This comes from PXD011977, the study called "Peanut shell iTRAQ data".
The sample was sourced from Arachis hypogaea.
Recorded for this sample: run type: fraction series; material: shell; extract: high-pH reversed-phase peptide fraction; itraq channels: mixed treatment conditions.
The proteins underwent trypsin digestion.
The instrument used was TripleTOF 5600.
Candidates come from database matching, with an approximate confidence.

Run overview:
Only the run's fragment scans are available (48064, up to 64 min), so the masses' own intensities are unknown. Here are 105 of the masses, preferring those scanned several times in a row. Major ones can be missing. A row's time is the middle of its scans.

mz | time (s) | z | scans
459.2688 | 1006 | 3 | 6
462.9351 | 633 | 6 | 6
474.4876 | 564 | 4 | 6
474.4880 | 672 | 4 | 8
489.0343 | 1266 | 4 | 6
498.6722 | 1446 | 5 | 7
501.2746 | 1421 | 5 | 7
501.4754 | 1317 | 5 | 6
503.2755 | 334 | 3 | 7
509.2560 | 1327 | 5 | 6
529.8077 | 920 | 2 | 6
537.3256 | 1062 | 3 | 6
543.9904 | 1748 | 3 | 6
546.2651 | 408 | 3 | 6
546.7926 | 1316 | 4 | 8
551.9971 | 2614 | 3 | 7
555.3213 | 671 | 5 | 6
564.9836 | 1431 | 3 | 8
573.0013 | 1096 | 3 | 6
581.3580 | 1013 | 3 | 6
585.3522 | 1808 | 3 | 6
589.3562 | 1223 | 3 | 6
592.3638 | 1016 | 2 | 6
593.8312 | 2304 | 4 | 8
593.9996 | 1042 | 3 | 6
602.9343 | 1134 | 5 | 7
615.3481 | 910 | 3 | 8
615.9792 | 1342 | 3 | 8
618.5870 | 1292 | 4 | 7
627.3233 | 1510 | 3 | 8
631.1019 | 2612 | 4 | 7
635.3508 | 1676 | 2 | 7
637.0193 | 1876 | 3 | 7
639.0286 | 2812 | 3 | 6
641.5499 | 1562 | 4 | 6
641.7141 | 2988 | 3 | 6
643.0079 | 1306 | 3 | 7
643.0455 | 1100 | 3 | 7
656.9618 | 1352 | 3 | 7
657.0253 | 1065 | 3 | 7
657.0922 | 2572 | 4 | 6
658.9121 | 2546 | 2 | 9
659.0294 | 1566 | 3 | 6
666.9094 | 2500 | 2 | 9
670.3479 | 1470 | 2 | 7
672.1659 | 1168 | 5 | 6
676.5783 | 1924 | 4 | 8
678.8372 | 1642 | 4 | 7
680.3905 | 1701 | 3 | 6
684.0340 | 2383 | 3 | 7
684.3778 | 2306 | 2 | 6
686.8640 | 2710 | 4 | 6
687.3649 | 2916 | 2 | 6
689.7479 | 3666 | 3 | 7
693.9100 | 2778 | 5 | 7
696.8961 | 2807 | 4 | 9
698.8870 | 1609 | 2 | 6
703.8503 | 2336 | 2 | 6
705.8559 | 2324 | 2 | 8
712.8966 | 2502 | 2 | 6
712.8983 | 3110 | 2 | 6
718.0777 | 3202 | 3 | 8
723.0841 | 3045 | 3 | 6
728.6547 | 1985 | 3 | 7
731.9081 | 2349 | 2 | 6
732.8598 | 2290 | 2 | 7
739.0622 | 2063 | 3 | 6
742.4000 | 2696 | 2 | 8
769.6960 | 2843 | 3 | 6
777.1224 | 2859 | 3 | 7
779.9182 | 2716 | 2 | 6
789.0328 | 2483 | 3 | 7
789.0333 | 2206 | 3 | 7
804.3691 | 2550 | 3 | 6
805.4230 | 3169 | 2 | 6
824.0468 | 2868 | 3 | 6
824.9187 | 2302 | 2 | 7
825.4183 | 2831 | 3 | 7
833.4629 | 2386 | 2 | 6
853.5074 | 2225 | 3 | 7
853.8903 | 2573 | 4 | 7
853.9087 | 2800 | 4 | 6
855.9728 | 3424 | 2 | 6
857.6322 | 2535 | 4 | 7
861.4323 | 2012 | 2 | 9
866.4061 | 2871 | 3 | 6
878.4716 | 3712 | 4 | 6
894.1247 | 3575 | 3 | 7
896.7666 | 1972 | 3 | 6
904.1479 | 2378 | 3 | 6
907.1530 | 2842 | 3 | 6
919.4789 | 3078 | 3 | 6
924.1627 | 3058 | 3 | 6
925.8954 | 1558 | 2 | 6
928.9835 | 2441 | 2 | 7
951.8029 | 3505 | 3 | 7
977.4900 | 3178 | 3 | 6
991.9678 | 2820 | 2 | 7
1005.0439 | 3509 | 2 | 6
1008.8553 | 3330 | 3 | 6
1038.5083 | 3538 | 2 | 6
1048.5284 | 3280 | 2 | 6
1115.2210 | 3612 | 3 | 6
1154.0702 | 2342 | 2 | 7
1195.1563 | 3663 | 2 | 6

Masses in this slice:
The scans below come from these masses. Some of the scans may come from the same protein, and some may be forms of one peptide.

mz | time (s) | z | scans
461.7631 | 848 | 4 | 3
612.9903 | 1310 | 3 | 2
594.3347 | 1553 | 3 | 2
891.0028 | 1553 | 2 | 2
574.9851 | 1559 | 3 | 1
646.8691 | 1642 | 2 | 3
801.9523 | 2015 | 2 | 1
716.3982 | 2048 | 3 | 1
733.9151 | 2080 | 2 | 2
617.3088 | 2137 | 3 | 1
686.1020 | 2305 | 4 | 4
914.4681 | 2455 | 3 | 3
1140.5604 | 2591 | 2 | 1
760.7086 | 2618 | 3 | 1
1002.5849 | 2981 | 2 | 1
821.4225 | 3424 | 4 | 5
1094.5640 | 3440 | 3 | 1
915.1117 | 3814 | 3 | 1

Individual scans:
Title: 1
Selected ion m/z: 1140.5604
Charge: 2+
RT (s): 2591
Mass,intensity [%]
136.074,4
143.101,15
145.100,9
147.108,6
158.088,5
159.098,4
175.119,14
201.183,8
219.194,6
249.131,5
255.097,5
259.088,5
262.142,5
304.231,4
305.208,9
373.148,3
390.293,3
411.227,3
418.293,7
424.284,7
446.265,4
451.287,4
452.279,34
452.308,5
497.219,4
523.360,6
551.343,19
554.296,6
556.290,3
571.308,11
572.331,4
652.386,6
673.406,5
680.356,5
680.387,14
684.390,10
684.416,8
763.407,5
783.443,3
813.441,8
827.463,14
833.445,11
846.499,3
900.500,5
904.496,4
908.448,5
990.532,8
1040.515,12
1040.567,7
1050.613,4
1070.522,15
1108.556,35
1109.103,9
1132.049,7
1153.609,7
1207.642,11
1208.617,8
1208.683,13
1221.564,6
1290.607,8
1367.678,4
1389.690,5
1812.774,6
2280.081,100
Top hit: [+304.2054]-FVEFYGEGM[+15.9949]SELPLADR, very strong
Peak labels: 175.12 is y1, 684.42 is y6, 813.44 is y7, 1290.61 is y12, 452.28 is b1, 551.34 is b2, 680.39 is b3, 827.46 is b4, 990.53 is b5, 554.30 is y5-NH3, 424.28 is a1, 523.36 is a2, 652.39 is a3, 1132.05 is p-NH3++, 136.07 is immonium Y

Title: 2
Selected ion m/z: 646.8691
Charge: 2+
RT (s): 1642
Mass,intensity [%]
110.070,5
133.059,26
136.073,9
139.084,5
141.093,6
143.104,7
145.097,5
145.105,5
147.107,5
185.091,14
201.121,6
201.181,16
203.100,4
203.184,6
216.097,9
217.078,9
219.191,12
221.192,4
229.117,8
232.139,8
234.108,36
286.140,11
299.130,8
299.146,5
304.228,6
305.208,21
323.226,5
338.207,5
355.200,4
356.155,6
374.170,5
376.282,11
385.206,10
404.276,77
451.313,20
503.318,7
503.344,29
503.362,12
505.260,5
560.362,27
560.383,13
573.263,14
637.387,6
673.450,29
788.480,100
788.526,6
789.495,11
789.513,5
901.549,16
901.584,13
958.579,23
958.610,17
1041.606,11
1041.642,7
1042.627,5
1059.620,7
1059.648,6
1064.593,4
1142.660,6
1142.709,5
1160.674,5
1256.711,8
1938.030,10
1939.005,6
Top hit: [+304.2054]-VVGIDLGTTN, very strong
Peak labels: 133.06 is y1, 234.11 is y2, 505.26 is y5, 404.28 is b1, 503.34 is b2, 560.36 is b3, 673.45 is b4, 788.48 is b5, 901.55 is b6, 958.58 is b7, 1059.65 is b8, 1160.67 is b9, 216.10 is y2-H2O, 217.08 is y2-NH3, 374.17 is y4-H2O, 1041.64 is b8-H2O, 1142.66 is b9-H2O, 376.28 is a1, 185.09 is int(TT-H2O), 201.12 is int(ID-CO), 203.10 is int(TT), 229.12 is int(ID), 286.14 is int(GID), 385.21 is int(VGID), 305.21 is whole tag

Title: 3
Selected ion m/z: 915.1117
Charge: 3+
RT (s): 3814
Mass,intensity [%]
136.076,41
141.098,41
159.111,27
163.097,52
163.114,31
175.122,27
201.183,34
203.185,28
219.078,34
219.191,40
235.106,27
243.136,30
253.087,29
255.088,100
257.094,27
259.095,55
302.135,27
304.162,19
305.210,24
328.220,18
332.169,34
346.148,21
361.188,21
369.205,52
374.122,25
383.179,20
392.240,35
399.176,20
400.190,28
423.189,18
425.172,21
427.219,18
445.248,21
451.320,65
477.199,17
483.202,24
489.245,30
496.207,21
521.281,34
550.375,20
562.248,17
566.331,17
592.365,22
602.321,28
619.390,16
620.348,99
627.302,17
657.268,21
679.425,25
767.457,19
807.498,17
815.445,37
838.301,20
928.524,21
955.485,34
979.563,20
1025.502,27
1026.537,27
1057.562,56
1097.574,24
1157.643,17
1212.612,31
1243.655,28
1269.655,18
Top hit: [+304.2054]-SEVFSTAADGQ[+0.9840]TSVEINVLQGER as its M+1 isotope, strong
Peak labels: 175.12 is y1, 304.16 is y2, 361.19 is y3, 489.25 is y4, 602.32 is y5, 815.45 is y7, 928.52 is y8, 1057.56 is y9, 1243.66 is y11, 392.24 is b1, 521.28 is b2, 620.35 is b3, 1026.54 is b7, 1097.57 is b8, 1212.61 is b9, 592.37 is a3, 305.21 is whole tag

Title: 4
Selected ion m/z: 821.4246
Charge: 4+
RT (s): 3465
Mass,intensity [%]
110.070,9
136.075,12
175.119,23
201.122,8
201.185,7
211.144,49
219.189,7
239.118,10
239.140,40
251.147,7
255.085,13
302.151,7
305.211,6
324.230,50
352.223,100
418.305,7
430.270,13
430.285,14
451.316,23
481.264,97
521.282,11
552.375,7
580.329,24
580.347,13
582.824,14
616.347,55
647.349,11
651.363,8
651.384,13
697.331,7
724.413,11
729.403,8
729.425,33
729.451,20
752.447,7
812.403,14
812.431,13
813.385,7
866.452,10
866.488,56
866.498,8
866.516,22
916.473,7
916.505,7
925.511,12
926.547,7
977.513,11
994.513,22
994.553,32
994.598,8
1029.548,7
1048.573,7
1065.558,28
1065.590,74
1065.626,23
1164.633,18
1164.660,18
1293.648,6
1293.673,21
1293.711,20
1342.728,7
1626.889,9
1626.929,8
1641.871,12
Top hit: [+304.2054]-TDYQLIDISEDGFVSLLTEN[+0.9840]GN[+0.9840]TK[+304.2054], very weak or [+304.2054]-TDYQLIDISEDGFVSLLTENGN[+0.9840]TK[+304.2054] as its M+1 isotope, very weak
Either deamidation, or the instrument picked a heavier isotope.
Peak labels, assuming the first: 451.32 is y1, 552.38 is y2, 724.41 is y4, 1065.56 is y17++, 521.28 is b2, 812.40 is b4, 925.51 is b5, 136.08 is immonium Y, 305.21 is whole tag

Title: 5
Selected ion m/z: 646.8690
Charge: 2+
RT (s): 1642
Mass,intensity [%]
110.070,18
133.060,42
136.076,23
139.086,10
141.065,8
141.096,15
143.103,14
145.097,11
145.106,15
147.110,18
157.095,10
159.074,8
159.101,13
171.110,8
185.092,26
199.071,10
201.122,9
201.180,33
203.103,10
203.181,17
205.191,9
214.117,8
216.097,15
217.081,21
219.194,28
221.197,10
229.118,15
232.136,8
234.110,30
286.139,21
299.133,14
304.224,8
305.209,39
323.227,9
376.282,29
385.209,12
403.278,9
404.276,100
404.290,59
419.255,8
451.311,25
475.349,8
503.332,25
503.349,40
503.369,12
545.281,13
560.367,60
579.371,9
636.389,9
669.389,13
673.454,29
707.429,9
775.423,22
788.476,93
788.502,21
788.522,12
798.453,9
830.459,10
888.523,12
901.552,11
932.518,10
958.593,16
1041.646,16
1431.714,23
The same precursor as scan 2 and at about the same time. Recurring here: scan 2's b2, b3, b4, b5, b6, b7, y1 and y2.
Top hit: [+304.2054]-VVGIDLGTTN, very strong
Peak labels: 133.06 is y1, 234.11 is y2, 404.28 is b1, 503.35 is b2, 560.37 is b3, 673.45 is b4, 788.48 is b5, 901.55 is b6, 958.59 is b7, 216.10 is y2-H2O, 217.08 is y2-NH3, 376.28 is a1, 475.35 is a2, 286.14 is int(GID), 385.21 is int(VGID), 305.21 is whole tag

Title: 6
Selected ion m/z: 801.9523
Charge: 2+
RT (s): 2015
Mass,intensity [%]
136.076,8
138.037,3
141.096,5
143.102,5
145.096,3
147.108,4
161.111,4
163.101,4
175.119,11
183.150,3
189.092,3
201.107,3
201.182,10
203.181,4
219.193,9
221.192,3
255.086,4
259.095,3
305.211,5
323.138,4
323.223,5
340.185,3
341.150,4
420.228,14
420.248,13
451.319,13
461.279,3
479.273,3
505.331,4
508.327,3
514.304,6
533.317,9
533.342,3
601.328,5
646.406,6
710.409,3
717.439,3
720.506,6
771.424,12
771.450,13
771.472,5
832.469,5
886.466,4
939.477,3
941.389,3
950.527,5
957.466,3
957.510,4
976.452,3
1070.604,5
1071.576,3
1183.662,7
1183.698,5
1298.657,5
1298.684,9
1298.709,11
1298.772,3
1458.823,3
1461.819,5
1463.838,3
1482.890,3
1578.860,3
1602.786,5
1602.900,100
Top hit: [+304.2054]-DLLADGLSPLER, very strong
Peak labels: 175.12 is y1, 514.30 is y4, 601.33 is y5, 771.42 is y7, 886.47 is y8, 957.51 is y9, 1070.60 is y10, 1183.66 is y11, 533.32 is b2, 646.41 is b3, 717.44 is b4, 832.47 is b5, 939.48 is y9-H2O, 505.33 is a2, 1602.90 is p, 305.21 is whole tag

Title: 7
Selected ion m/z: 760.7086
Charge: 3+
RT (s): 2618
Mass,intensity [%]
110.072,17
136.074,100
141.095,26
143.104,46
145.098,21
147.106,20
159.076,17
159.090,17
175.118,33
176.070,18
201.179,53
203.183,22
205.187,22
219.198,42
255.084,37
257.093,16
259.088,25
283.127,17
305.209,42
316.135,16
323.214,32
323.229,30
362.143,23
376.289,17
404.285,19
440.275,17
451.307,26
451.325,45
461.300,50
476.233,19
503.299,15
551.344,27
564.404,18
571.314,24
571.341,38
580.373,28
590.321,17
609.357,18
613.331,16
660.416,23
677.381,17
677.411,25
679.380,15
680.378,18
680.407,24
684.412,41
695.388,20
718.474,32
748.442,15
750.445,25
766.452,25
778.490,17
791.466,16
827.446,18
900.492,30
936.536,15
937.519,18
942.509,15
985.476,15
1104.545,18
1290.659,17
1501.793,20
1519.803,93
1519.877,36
Same neutral mass as scan 1, at another charge and at about the same time. Shared peaks include scan 1's b2, b3, b4, y1 and y6.
Top hit: [+304.2054]-FVEFYGEGM[+15.9949]SELPLADR, strong
Peak labels: 175.12 is y1, 571.31 is y5, 684.41 is y6, 900.49 is y8, 1104.55 is y10, 551.34 is b2, 680.38 is b3, 827.45 is b4, 136.07 is immonium Y, 305.21 is whole tag

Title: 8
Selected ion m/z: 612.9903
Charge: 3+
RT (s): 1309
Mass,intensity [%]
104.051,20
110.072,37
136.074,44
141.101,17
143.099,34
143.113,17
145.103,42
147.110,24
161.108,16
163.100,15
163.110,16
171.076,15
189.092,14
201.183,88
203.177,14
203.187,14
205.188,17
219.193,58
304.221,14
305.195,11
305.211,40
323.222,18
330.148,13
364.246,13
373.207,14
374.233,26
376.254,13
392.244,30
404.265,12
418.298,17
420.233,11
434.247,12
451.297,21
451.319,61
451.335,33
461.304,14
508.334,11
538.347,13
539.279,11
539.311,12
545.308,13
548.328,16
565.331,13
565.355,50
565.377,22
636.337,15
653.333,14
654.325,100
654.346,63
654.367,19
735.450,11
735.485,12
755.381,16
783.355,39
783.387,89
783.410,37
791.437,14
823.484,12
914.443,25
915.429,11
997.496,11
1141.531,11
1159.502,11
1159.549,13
Top hit: [+304.2054]-SFDEMTSGLNK[+304.2054], very strong
Peak labels: 451.32 is y1, 565.36 is y2, 392.24 is b1, 539.31 is b2, 654.35 is b3, 783.39 is b4, 1159.50 is b8, 548.33 is y2-NH3, 636.34 is b3-H2O, 1141.53 is b8-H2O, 364.25 is a1, 755.38 is a4, 104.05 is immonium M, 305.21 is whole tag

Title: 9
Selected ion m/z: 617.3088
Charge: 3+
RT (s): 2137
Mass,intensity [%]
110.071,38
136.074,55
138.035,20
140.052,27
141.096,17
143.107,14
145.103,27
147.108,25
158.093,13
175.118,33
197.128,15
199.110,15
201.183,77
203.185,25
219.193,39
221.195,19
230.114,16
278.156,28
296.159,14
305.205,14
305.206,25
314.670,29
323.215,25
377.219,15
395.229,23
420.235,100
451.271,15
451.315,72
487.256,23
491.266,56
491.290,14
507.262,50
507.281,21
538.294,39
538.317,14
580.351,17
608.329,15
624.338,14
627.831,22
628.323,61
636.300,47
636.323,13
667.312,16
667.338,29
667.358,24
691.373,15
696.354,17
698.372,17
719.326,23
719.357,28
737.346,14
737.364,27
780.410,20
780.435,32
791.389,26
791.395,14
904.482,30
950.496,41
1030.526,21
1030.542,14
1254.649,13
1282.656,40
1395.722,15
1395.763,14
Top hit: [+304.2054]-SDETVSM[+15.9949]IESYLR, very strong
Peak labels: 175.12 is y1, 451.27 is y3, 538.29 is y4, 667.34 is y5, 780.44 is y6, 507.26 is b2, 636.32 is b3, 737.36 is b4, 158.09 is y1-NH3, 950.50 is y8-CH4SO, 719.36 is b4-H2O, 608.33 is a3, 136.07 is immonium Y

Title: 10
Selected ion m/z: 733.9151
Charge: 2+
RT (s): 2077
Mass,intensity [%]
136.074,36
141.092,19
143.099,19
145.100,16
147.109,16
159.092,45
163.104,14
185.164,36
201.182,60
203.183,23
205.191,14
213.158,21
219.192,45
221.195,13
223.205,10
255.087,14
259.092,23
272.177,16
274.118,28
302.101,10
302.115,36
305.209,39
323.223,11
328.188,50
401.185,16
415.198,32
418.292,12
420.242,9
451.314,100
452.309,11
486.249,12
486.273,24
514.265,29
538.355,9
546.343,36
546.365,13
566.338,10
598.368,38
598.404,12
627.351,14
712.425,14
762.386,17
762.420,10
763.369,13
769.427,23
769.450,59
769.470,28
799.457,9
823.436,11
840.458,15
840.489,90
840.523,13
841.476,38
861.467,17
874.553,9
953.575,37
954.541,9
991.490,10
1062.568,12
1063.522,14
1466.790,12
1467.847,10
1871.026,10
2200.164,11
Top hit: IVDWLAGNFK[+304.2054], very strong
Peak labels: 451.31 is y1, 712.43 is y3, 769.45 is y4, 840.49 is y5, 953.58 is y6, 213.16 is b2, 328.19 is b3, 514.27 is b4, 627.35 is b5, 185.16 is a2, 486.27 is a4, 401.19 is int(VDW), 415.20 is int(DWL), 159.09 is immonium W

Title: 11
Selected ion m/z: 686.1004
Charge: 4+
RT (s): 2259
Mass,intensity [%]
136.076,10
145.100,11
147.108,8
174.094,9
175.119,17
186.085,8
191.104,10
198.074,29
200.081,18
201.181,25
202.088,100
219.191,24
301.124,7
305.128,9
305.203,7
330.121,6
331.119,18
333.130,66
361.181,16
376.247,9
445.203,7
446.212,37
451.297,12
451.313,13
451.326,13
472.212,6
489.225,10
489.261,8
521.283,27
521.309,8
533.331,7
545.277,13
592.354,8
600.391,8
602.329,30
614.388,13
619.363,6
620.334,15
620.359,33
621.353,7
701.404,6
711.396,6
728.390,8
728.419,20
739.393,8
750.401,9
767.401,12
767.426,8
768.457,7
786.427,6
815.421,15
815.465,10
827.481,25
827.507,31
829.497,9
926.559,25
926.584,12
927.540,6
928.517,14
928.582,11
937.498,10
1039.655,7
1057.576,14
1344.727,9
Top hit: [+304.2054]-SEVFSTAADGQTSVEINVLQGER, very strong
Peak labels: 175.12 is y1, 361.18 is y3, 602.33 is y5, 701.40 is y6, 815.42 is y7, 928.52 is y8, 1057.58 is y9, 1344.73 is y12, 521.28 is b2, 620.36 is b3, 767.43 is b4, 472.21 is y4-NH3, 728.39 is y13-NH3++, 937.50 is b6-H2O, 592.35 is a3

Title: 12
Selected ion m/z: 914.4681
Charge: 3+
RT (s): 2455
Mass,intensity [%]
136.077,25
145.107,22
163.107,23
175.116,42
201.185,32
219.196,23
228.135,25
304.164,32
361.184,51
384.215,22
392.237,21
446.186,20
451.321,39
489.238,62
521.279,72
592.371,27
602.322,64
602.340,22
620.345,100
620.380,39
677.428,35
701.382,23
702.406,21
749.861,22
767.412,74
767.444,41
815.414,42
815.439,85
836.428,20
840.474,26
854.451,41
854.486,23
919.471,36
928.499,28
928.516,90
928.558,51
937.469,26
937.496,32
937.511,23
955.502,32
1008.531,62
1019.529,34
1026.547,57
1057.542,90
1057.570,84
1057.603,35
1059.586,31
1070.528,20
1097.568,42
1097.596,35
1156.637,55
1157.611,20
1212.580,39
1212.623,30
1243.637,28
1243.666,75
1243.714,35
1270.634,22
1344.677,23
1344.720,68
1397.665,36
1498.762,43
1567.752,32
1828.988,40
The same neutral mass as scan 11, at another charge, but 3 min later. The peaks in common include that scan's b4, y1, y3, y5, y7, y8, y9 and y12.
Top hit: [+304.2054]-SEVFSTAADGQTSVEINVLQGER, very strong
Peak labels: 175.12 is y1, 304.16 is y2, 361.18 is y3, 489.24 is y4, 602.32 is y5, 701.38 is y6, 815.44 is y7, 928.52 is y8, 1057.57 is y9, 1156.64 is y10, 1243.67 is y11, 1344.72 is y12, 392.24 is b1, 521.28 is b2, 620.35 is b3, 767.41 is b4, 854.45 is b5, 955.50 is b6, 1026.55 is b7, 1097.57 is b8, 1212.62 is b9, 1397.67 is b11, 1498.76 is b12, 602.34 is b3-H2O, 937.50 is b6-H2O, 1008.53 is b7-H2O, 1567.75 is b13-H2O, 592.37 is a3, 228.14 is int(IN)

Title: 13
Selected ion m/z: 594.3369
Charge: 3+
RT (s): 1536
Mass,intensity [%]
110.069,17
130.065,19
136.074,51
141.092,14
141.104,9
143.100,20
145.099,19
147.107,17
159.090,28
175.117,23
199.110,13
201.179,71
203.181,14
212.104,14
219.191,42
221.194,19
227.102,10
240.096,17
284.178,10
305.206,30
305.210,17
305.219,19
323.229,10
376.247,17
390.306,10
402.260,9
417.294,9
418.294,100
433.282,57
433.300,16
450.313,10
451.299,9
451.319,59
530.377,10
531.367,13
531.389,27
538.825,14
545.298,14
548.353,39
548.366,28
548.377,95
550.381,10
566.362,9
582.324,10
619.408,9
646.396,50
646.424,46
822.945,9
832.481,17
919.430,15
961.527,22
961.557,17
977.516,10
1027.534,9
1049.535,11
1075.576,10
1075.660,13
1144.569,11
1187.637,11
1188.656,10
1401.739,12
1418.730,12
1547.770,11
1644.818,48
Top hit: [+304.2054]-IIDWENSAPK[+304.2054], very strong
Peak labels: 451.32 is y1, 548.37 is y2, 619.41 is y3, 418.29 is b1, 531.39 is b2, 646.40 is b3, 832.48 is b4, 961.53 is b5, 1075.58 is b6, 390.31 is a1, 159.09 is immonium W, 305.21 is whole tag

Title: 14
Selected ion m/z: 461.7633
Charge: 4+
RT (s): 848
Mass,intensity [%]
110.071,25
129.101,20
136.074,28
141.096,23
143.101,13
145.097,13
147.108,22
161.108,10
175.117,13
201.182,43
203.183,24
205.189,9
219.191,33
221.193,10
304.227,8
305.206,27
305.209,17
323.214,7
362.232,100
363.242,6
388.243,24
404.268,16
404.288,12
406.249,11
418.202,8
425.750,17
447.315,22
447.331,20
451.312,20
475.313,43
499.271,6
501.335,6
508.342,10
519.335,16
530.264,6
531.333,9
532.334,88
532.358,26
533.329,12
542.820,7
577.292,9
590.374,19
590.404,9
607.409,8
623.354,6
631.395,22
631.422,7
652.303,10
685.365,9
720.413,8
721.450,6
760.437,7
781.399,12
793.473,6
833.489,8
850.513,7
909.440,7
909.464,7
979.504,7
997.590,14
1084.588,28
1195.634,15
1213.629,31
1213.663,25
Top hit: [+304.2054]-GLGVESFGADRK[+304.2054], very strong
Peak labels: 451.31 is y1, 607.41 is y2, 793.47 is y4, 850.51 is y5, 425.75 is y5++, 1084.59 is y7, 1213.66 is y8, 685.37 is y10++, 362.23 is b1, 475.31 is b2, 532.33 is b3, 631.40 is b4, 760.44 is b5, 590.37 is y2-NH3, 388.24 is y4-H2O++, 833.49 is y5-NH3, 1195.63 is y8-H2O, 447.33 is a2, 305.21 is whole tag

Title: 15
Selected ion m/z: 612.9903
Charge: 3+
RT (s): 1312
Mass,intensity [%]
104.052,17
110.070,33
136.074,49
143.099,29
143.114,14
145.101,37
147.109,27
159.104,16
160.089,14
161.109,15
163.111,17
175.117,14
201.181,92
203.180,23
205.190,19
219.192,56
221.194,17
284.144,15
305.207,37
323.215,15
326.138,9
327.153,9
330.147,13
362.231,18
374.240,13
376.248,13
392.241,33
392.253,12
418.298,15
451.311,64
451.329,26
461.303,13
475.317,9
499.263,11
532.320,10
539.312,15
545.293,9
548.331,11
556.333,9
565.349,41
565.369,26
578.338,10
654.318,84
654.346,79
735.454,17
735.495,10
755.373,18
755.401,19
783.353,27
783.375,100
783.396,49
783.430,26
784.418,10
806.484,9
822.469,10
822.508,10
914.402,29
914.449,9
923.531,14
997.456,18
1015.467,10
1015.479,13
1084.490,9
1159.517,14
The same precursor as scan 8 and at about the same time. Recurring here: scan 8's b1, b2, b3, b4, b8, y1 and y2.
Top hit: [+304.2054]-SFDEMTSGLNK[+304.2054], very strong
Peak labels: 451.31 is y1, 565.37 is y2, 735.45 is y4, 822.51 is y5, 923.53 is y6, 392.24 is b1, 539.31 is b2, 654.35 is b3, 783.38 is b4, 914.40 is b5, 1015.47 is b6, 1159.52 is b8, 548.33 is y2-NH3, 997.46 is b6-H2O, 1084.49 is b7-H2O, 104.05 is immonium M

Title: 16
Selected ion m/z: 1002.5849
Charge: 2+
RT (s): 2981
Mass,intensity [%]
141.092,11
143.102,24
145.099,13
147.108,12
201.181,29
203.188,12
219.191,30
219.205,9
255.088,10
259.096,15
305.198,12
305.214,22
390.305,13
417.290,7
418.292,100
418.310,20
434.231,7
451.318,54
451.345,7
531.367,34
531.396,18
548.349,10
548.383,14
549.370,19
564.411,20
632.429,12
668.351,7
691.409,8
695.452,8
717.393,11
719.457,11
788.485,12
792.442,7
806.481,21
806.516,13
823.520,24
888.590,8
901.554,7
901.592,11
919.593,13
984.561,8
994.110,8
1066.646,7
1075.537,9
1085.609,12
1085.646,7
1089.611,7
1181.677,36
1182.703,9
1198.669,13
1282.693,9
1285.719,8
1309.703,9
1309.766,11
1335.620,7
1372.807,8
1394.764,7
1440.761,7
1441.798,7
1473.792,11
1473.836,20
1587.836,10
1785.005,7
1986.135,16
Top hit: [+304.2054]-IITSSIFDQMLK[+304.2054], very strong
Peak labels: 451.32 is y1, 564.41 is y2, 695.45 is y3, 1085.61 is y6, 1198.67 is y7, 1285.72 is y8, 1473.79 is y10, 418.29 is b1, 632.43 is b3, 719.46 is b4, 806.48 is b5, 919.59 is b6, 1066.65 is b7, 1181.68 is b8, 1440.76 is b10, 788.49 is b5-H2O, 901.55 is b6-H2O, 390.31 is a1, 305.21 is whole tag

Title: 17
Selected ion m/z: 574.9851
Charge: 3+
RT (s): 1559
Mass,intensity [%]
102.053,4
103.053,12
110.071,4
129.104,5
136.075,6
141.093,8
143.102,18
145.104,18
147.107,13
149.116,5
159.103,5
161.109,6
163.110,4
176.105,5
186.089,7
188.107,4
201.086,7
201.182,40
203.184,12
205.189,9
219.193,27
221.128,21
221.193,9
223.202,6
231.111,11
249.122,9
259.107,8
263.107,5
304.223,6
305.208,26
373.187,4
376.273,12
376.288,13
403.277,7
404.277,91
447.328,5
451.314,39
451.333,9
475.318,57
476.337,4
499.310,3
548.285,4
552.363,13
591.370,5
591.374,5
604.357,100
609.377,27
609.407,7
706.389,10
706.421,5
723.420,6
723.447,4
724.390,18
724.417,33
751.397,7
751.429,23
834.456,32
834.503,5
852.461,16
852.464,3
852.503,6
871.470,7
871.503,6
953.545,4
Top hit: [+304.2054]-VAEFTFN[+0.9840]GTK[+304.2054], strong
Peak labels: 451.31 is y1, 552.36 is y2, 609.38 is y3, 724.42 is y4, 871.47 is y5, 404.28 is b1, 475.32 is b2, 604.36 is b3, 751.43 is b4, 852.46 is b5, 591.37 is y3-H2O, 706.39 is y4-H2O, 834.46 is b5-H2O, 376.29 is a1, 447.33 is a2, 201.09 is int(AE), 221.13 is int(FT-CO), 231.11 is int(FT-H2O), 249.12 is int(FT), 102.05 is immonium E, 305.21 is whole tag

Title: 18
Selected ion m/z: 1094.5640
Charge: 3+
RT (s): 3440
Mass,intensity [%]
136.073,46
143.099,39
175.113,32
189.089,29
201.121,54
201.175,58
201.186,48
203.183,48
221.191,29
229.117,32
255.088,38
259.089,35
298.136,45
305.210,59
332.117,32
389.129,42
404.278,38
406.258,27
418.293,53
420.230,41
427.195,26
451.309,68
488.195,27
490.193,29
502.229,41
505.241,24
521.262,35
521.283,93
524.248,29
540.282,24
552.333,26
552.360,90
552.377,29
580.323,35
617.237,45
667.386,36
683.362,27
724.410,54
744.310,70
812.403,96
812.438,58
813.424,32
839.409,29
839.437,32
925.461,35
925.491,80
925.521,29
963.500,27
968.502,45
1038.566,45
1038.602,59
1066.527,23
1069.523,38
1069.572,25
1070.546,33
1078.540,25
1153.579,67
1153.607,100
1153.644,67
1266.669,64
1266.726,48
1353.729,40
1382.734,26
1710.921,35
Top hit: [+304.2054]-TDYQLIDISEDGFVSLLTENGN[+0.9840]TK[+304.2054], strong
Peak labels: 451.31 is y1, 552.36 is y2, 667.39 is y3, 724.41 is y4, 406.26 is b1, 521.28 is b2, 812.40 is b4, 925.49 is b5, 1038.57 is b6, 1153.61 is b7, 1266.67 is b8, 1353.73 is b9, 389.13 is int(SEDG), 136.07 is immonium Y, 305.21 is whole tag

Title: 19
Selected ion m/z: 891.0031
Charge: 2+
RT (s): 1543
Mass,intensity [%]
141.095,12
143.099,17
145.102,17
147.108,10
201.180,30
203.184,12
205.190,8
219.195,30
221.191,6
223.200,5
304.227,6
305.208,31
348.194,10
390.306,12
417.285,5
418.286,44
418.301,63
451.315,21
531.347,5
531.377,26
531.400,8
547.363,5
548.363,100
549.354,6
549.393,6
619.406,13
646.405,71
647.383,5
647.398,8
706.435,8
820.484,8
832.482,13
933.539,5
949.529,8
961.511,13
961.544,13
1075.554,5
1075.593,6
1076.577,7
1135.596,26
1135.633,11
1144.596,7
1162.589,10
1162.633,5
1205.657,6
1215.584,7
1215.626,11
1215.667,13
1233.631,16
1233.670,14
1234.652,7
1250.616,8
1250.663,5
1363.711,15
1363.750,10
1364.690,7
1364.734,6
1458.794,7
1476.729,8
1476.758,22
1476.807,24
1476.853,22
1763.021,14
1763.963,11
Same neutral mass as scan 13, at another charge and at about the same time. Recurring here: scan 13's b2, b3, b4, b5, b6, y1, y2 and y3.
Top hit: [+304.2054]-IIDWENSAPK[+304.2054], very strong
Peak labels: 451.32 is y1, 548.36 is y2, 619.41 is y3, 706.44 is y4, 820.48 is y5, 949.53 is y6, 1135.60 is y7, 1250.62 is y8, 1363.71 is y9, 418.30 is b1, 531.38 is b2, 646.41 is b3, 832.48 is b4, 961.54 is b5, 1075.55 is b6, 1162.59 is b7, 1233.63 is b8, 531.35 is y2-NH3, 1144.60 is b7-H2O, 1215.63 is b8-H2O, 390.31 is a1, 305.21 is whole tag

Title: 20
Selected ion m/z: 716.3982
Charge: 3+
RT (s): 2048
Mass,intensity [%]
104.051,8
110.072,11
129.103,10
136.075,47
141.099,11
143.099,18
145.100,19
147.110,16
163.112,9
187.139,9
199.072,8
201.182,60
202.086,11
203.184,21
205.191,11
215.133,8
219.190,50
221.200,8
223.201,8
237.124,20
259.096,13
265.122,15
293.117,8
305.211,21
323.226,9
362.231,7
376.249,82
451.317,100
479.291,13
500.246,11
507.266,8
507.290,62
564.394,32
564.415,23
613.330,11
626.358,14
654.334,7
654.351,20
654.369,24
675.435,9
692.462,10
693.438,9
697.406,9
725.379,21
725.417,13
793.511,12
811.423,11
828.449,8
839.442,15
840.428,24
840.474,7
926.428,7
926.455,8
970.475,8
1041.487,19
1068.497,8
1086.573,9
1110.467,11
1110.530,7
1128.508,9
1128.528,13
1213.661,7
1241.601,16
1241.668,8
Top hit: DDLRLPTDDSLLTQIK[+304.2054], very strong
Peak labels: 451.32 is y1, 564.39 is y2, 692.46 is y3, 793.51 is y4, 500.25 is b4, 613.33 is b5, 811.42 is b7, 926.46 is b8, 1041.49 is b9, 1128.51 is b10, 1241.60 is b11, 675.44 is y3-NH3, 840.43 is b15-NH3++, 305.21 is whole tag

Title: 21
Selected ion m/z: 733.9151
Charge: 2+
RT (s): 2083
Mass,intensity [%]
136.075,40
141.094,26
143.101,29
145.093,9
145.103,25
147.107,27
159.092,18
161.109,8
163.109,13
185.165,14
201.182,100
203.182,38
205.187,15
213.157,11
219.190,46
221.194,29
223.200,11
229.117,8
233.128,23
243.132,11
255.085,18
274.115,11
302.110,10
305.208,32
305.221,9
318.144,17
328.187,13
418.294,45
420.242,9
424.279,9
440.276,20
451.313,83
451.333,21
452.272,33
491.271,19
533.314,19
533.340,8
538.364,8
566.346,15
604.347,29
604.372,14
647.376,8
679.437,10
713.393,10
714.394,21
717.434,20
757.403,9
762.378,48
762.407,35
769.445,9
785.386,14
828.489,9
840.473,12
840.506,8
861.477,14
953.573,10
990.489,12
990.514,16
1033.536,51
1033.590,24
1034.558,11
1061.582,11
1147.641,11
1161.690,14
Same precursor as scan 10 and at about the same time. Shared peaks include scan 10's b2, b3, y1, y4, y5 and y6.
Top hit: IVDWLAGNFK[+304.2054], strong
Peak labels: 451.31 is y1, 769.45 is y4, 840.47 is y5, 953.57 is y6, 213.16 is b2, 328.19 is b3, 185.17 is a2, 159.09 is immonium W, 305.21 is whole tag

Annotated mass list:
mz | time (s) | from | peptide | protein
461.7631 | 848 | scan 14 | [+304.2054]-GLGVESFGADRK[+304.2054] | Pyruvate dehydrogenase E1 component subunit alpha (A0A444Z6A6)
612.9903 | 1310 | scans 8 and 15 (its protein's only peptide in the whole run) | [+304.2054]-SFDEMTSGLNK[+304.2054] | Serine carboxypeptidase-like (A0A445EK26) (rests on one peptide)
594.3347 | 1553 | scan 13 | [+304.2054]-IIDWENSAPK[+304.2054] | Aconitate hydratase (A0A444WUR2)
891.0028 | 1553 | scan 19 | [+304.2054]-IIDWENSAPK[+304.2054] | Aconitate hydratase (A0A444WUR2)
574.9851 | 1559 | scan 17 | [+304.2054]-VAEFTFN[+0.9840]GTK[+304.2054] | Aconitate hydratase (A0A444WUR2)
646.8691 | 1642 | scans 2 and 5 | [+304.2054]-VVGIDLGTTN | Uncharacterized protein (A0A444ZC42)
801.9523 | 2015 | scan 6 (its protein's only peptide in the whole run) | [+304.2054]-DLLADGLSPLER | UDENN domain-containing protein (A0A445A2X0) (rests on one peptide)
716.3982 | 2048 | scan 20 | DDLRLPTDDSLLTQIK[+304.2054] | IF5A
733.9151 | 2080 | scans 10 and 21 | IVDWLAGNFK[+304.2054] | Uncharacterized protein (A0A444ZC42)
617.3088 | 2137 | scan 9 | [+304.2054]-SDETVSM[+15.9949]IESYLR | Aconitate hydratase (A0A444WUR2)
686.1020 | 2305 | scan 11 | [+304.2054]-SEVFSTAADGQTSVEINVLQGER | Uncharacterized protein (A0A444ZC42)
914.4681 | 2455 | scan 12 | [+304.2054]-SEVFSTAADGQTSVEINVLQGER | Uncharacterized protein (A0A444ZC42)
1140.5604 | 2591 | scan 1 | [+304.2054]-FVEFYGEGM[+15.9949]SELPLADR | Aconitate hydratase (A0A444WUR2)
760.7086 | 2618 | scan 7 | [+304.2054]-FVEFYGEGM[+15.9949]SELPLADR | Aconitate hydratase (A0A444WUR2)
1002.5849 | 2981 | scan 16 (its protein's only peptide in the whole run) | [+304.2054]-IITSSIFDQMLK[+304.2054] | chitinase (A0A445EU47) (rests on one peptide)
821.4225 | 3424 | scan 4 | [+304.2054]-TDYQLIDISEDGFVSLLTEN[+0.9840]GN[+0.9840]TK[+304.2054] (only a guess) | IF5A, if the peptide is right
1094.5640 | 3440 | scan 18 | [+304.2054]-TDYQLIDISEDGFVSLLTENGN[+0.9840]TK[+304.2054] | IF5A
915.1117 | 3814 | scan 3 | [+304.2054]-SEVFSTAADGQ[+0.9840]TSVEINVLQGER as its M+1 isotope | Uncharacterized protein (A0A444ZC42)

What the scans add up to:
- Scans 1, 7, 9, 13, 17 and 19: 4 peptides of Aconitate hydratase (Ahy_Scaffold1g107159, A0A444WUR2). These scans cover residues 69-78, 283-299, 332-344 and 418-427 of its 610 residues.
- Scans 2, 3, 5, 10, 11, 12 and 21: 3 peptides of Uncharacterized protein (Ahy_B04g069270, A0A444ZC42). These scans cover residues 71-80, 298-307 and 485-507 of its 842 residues.
- Scans 18 and 20: 2 peptides of Eukaryotic translation initiation factor 5A (IF5A, J7LMM2). These scans cover residues 89-128 of its 160 residues. Scan 4 may belong here too.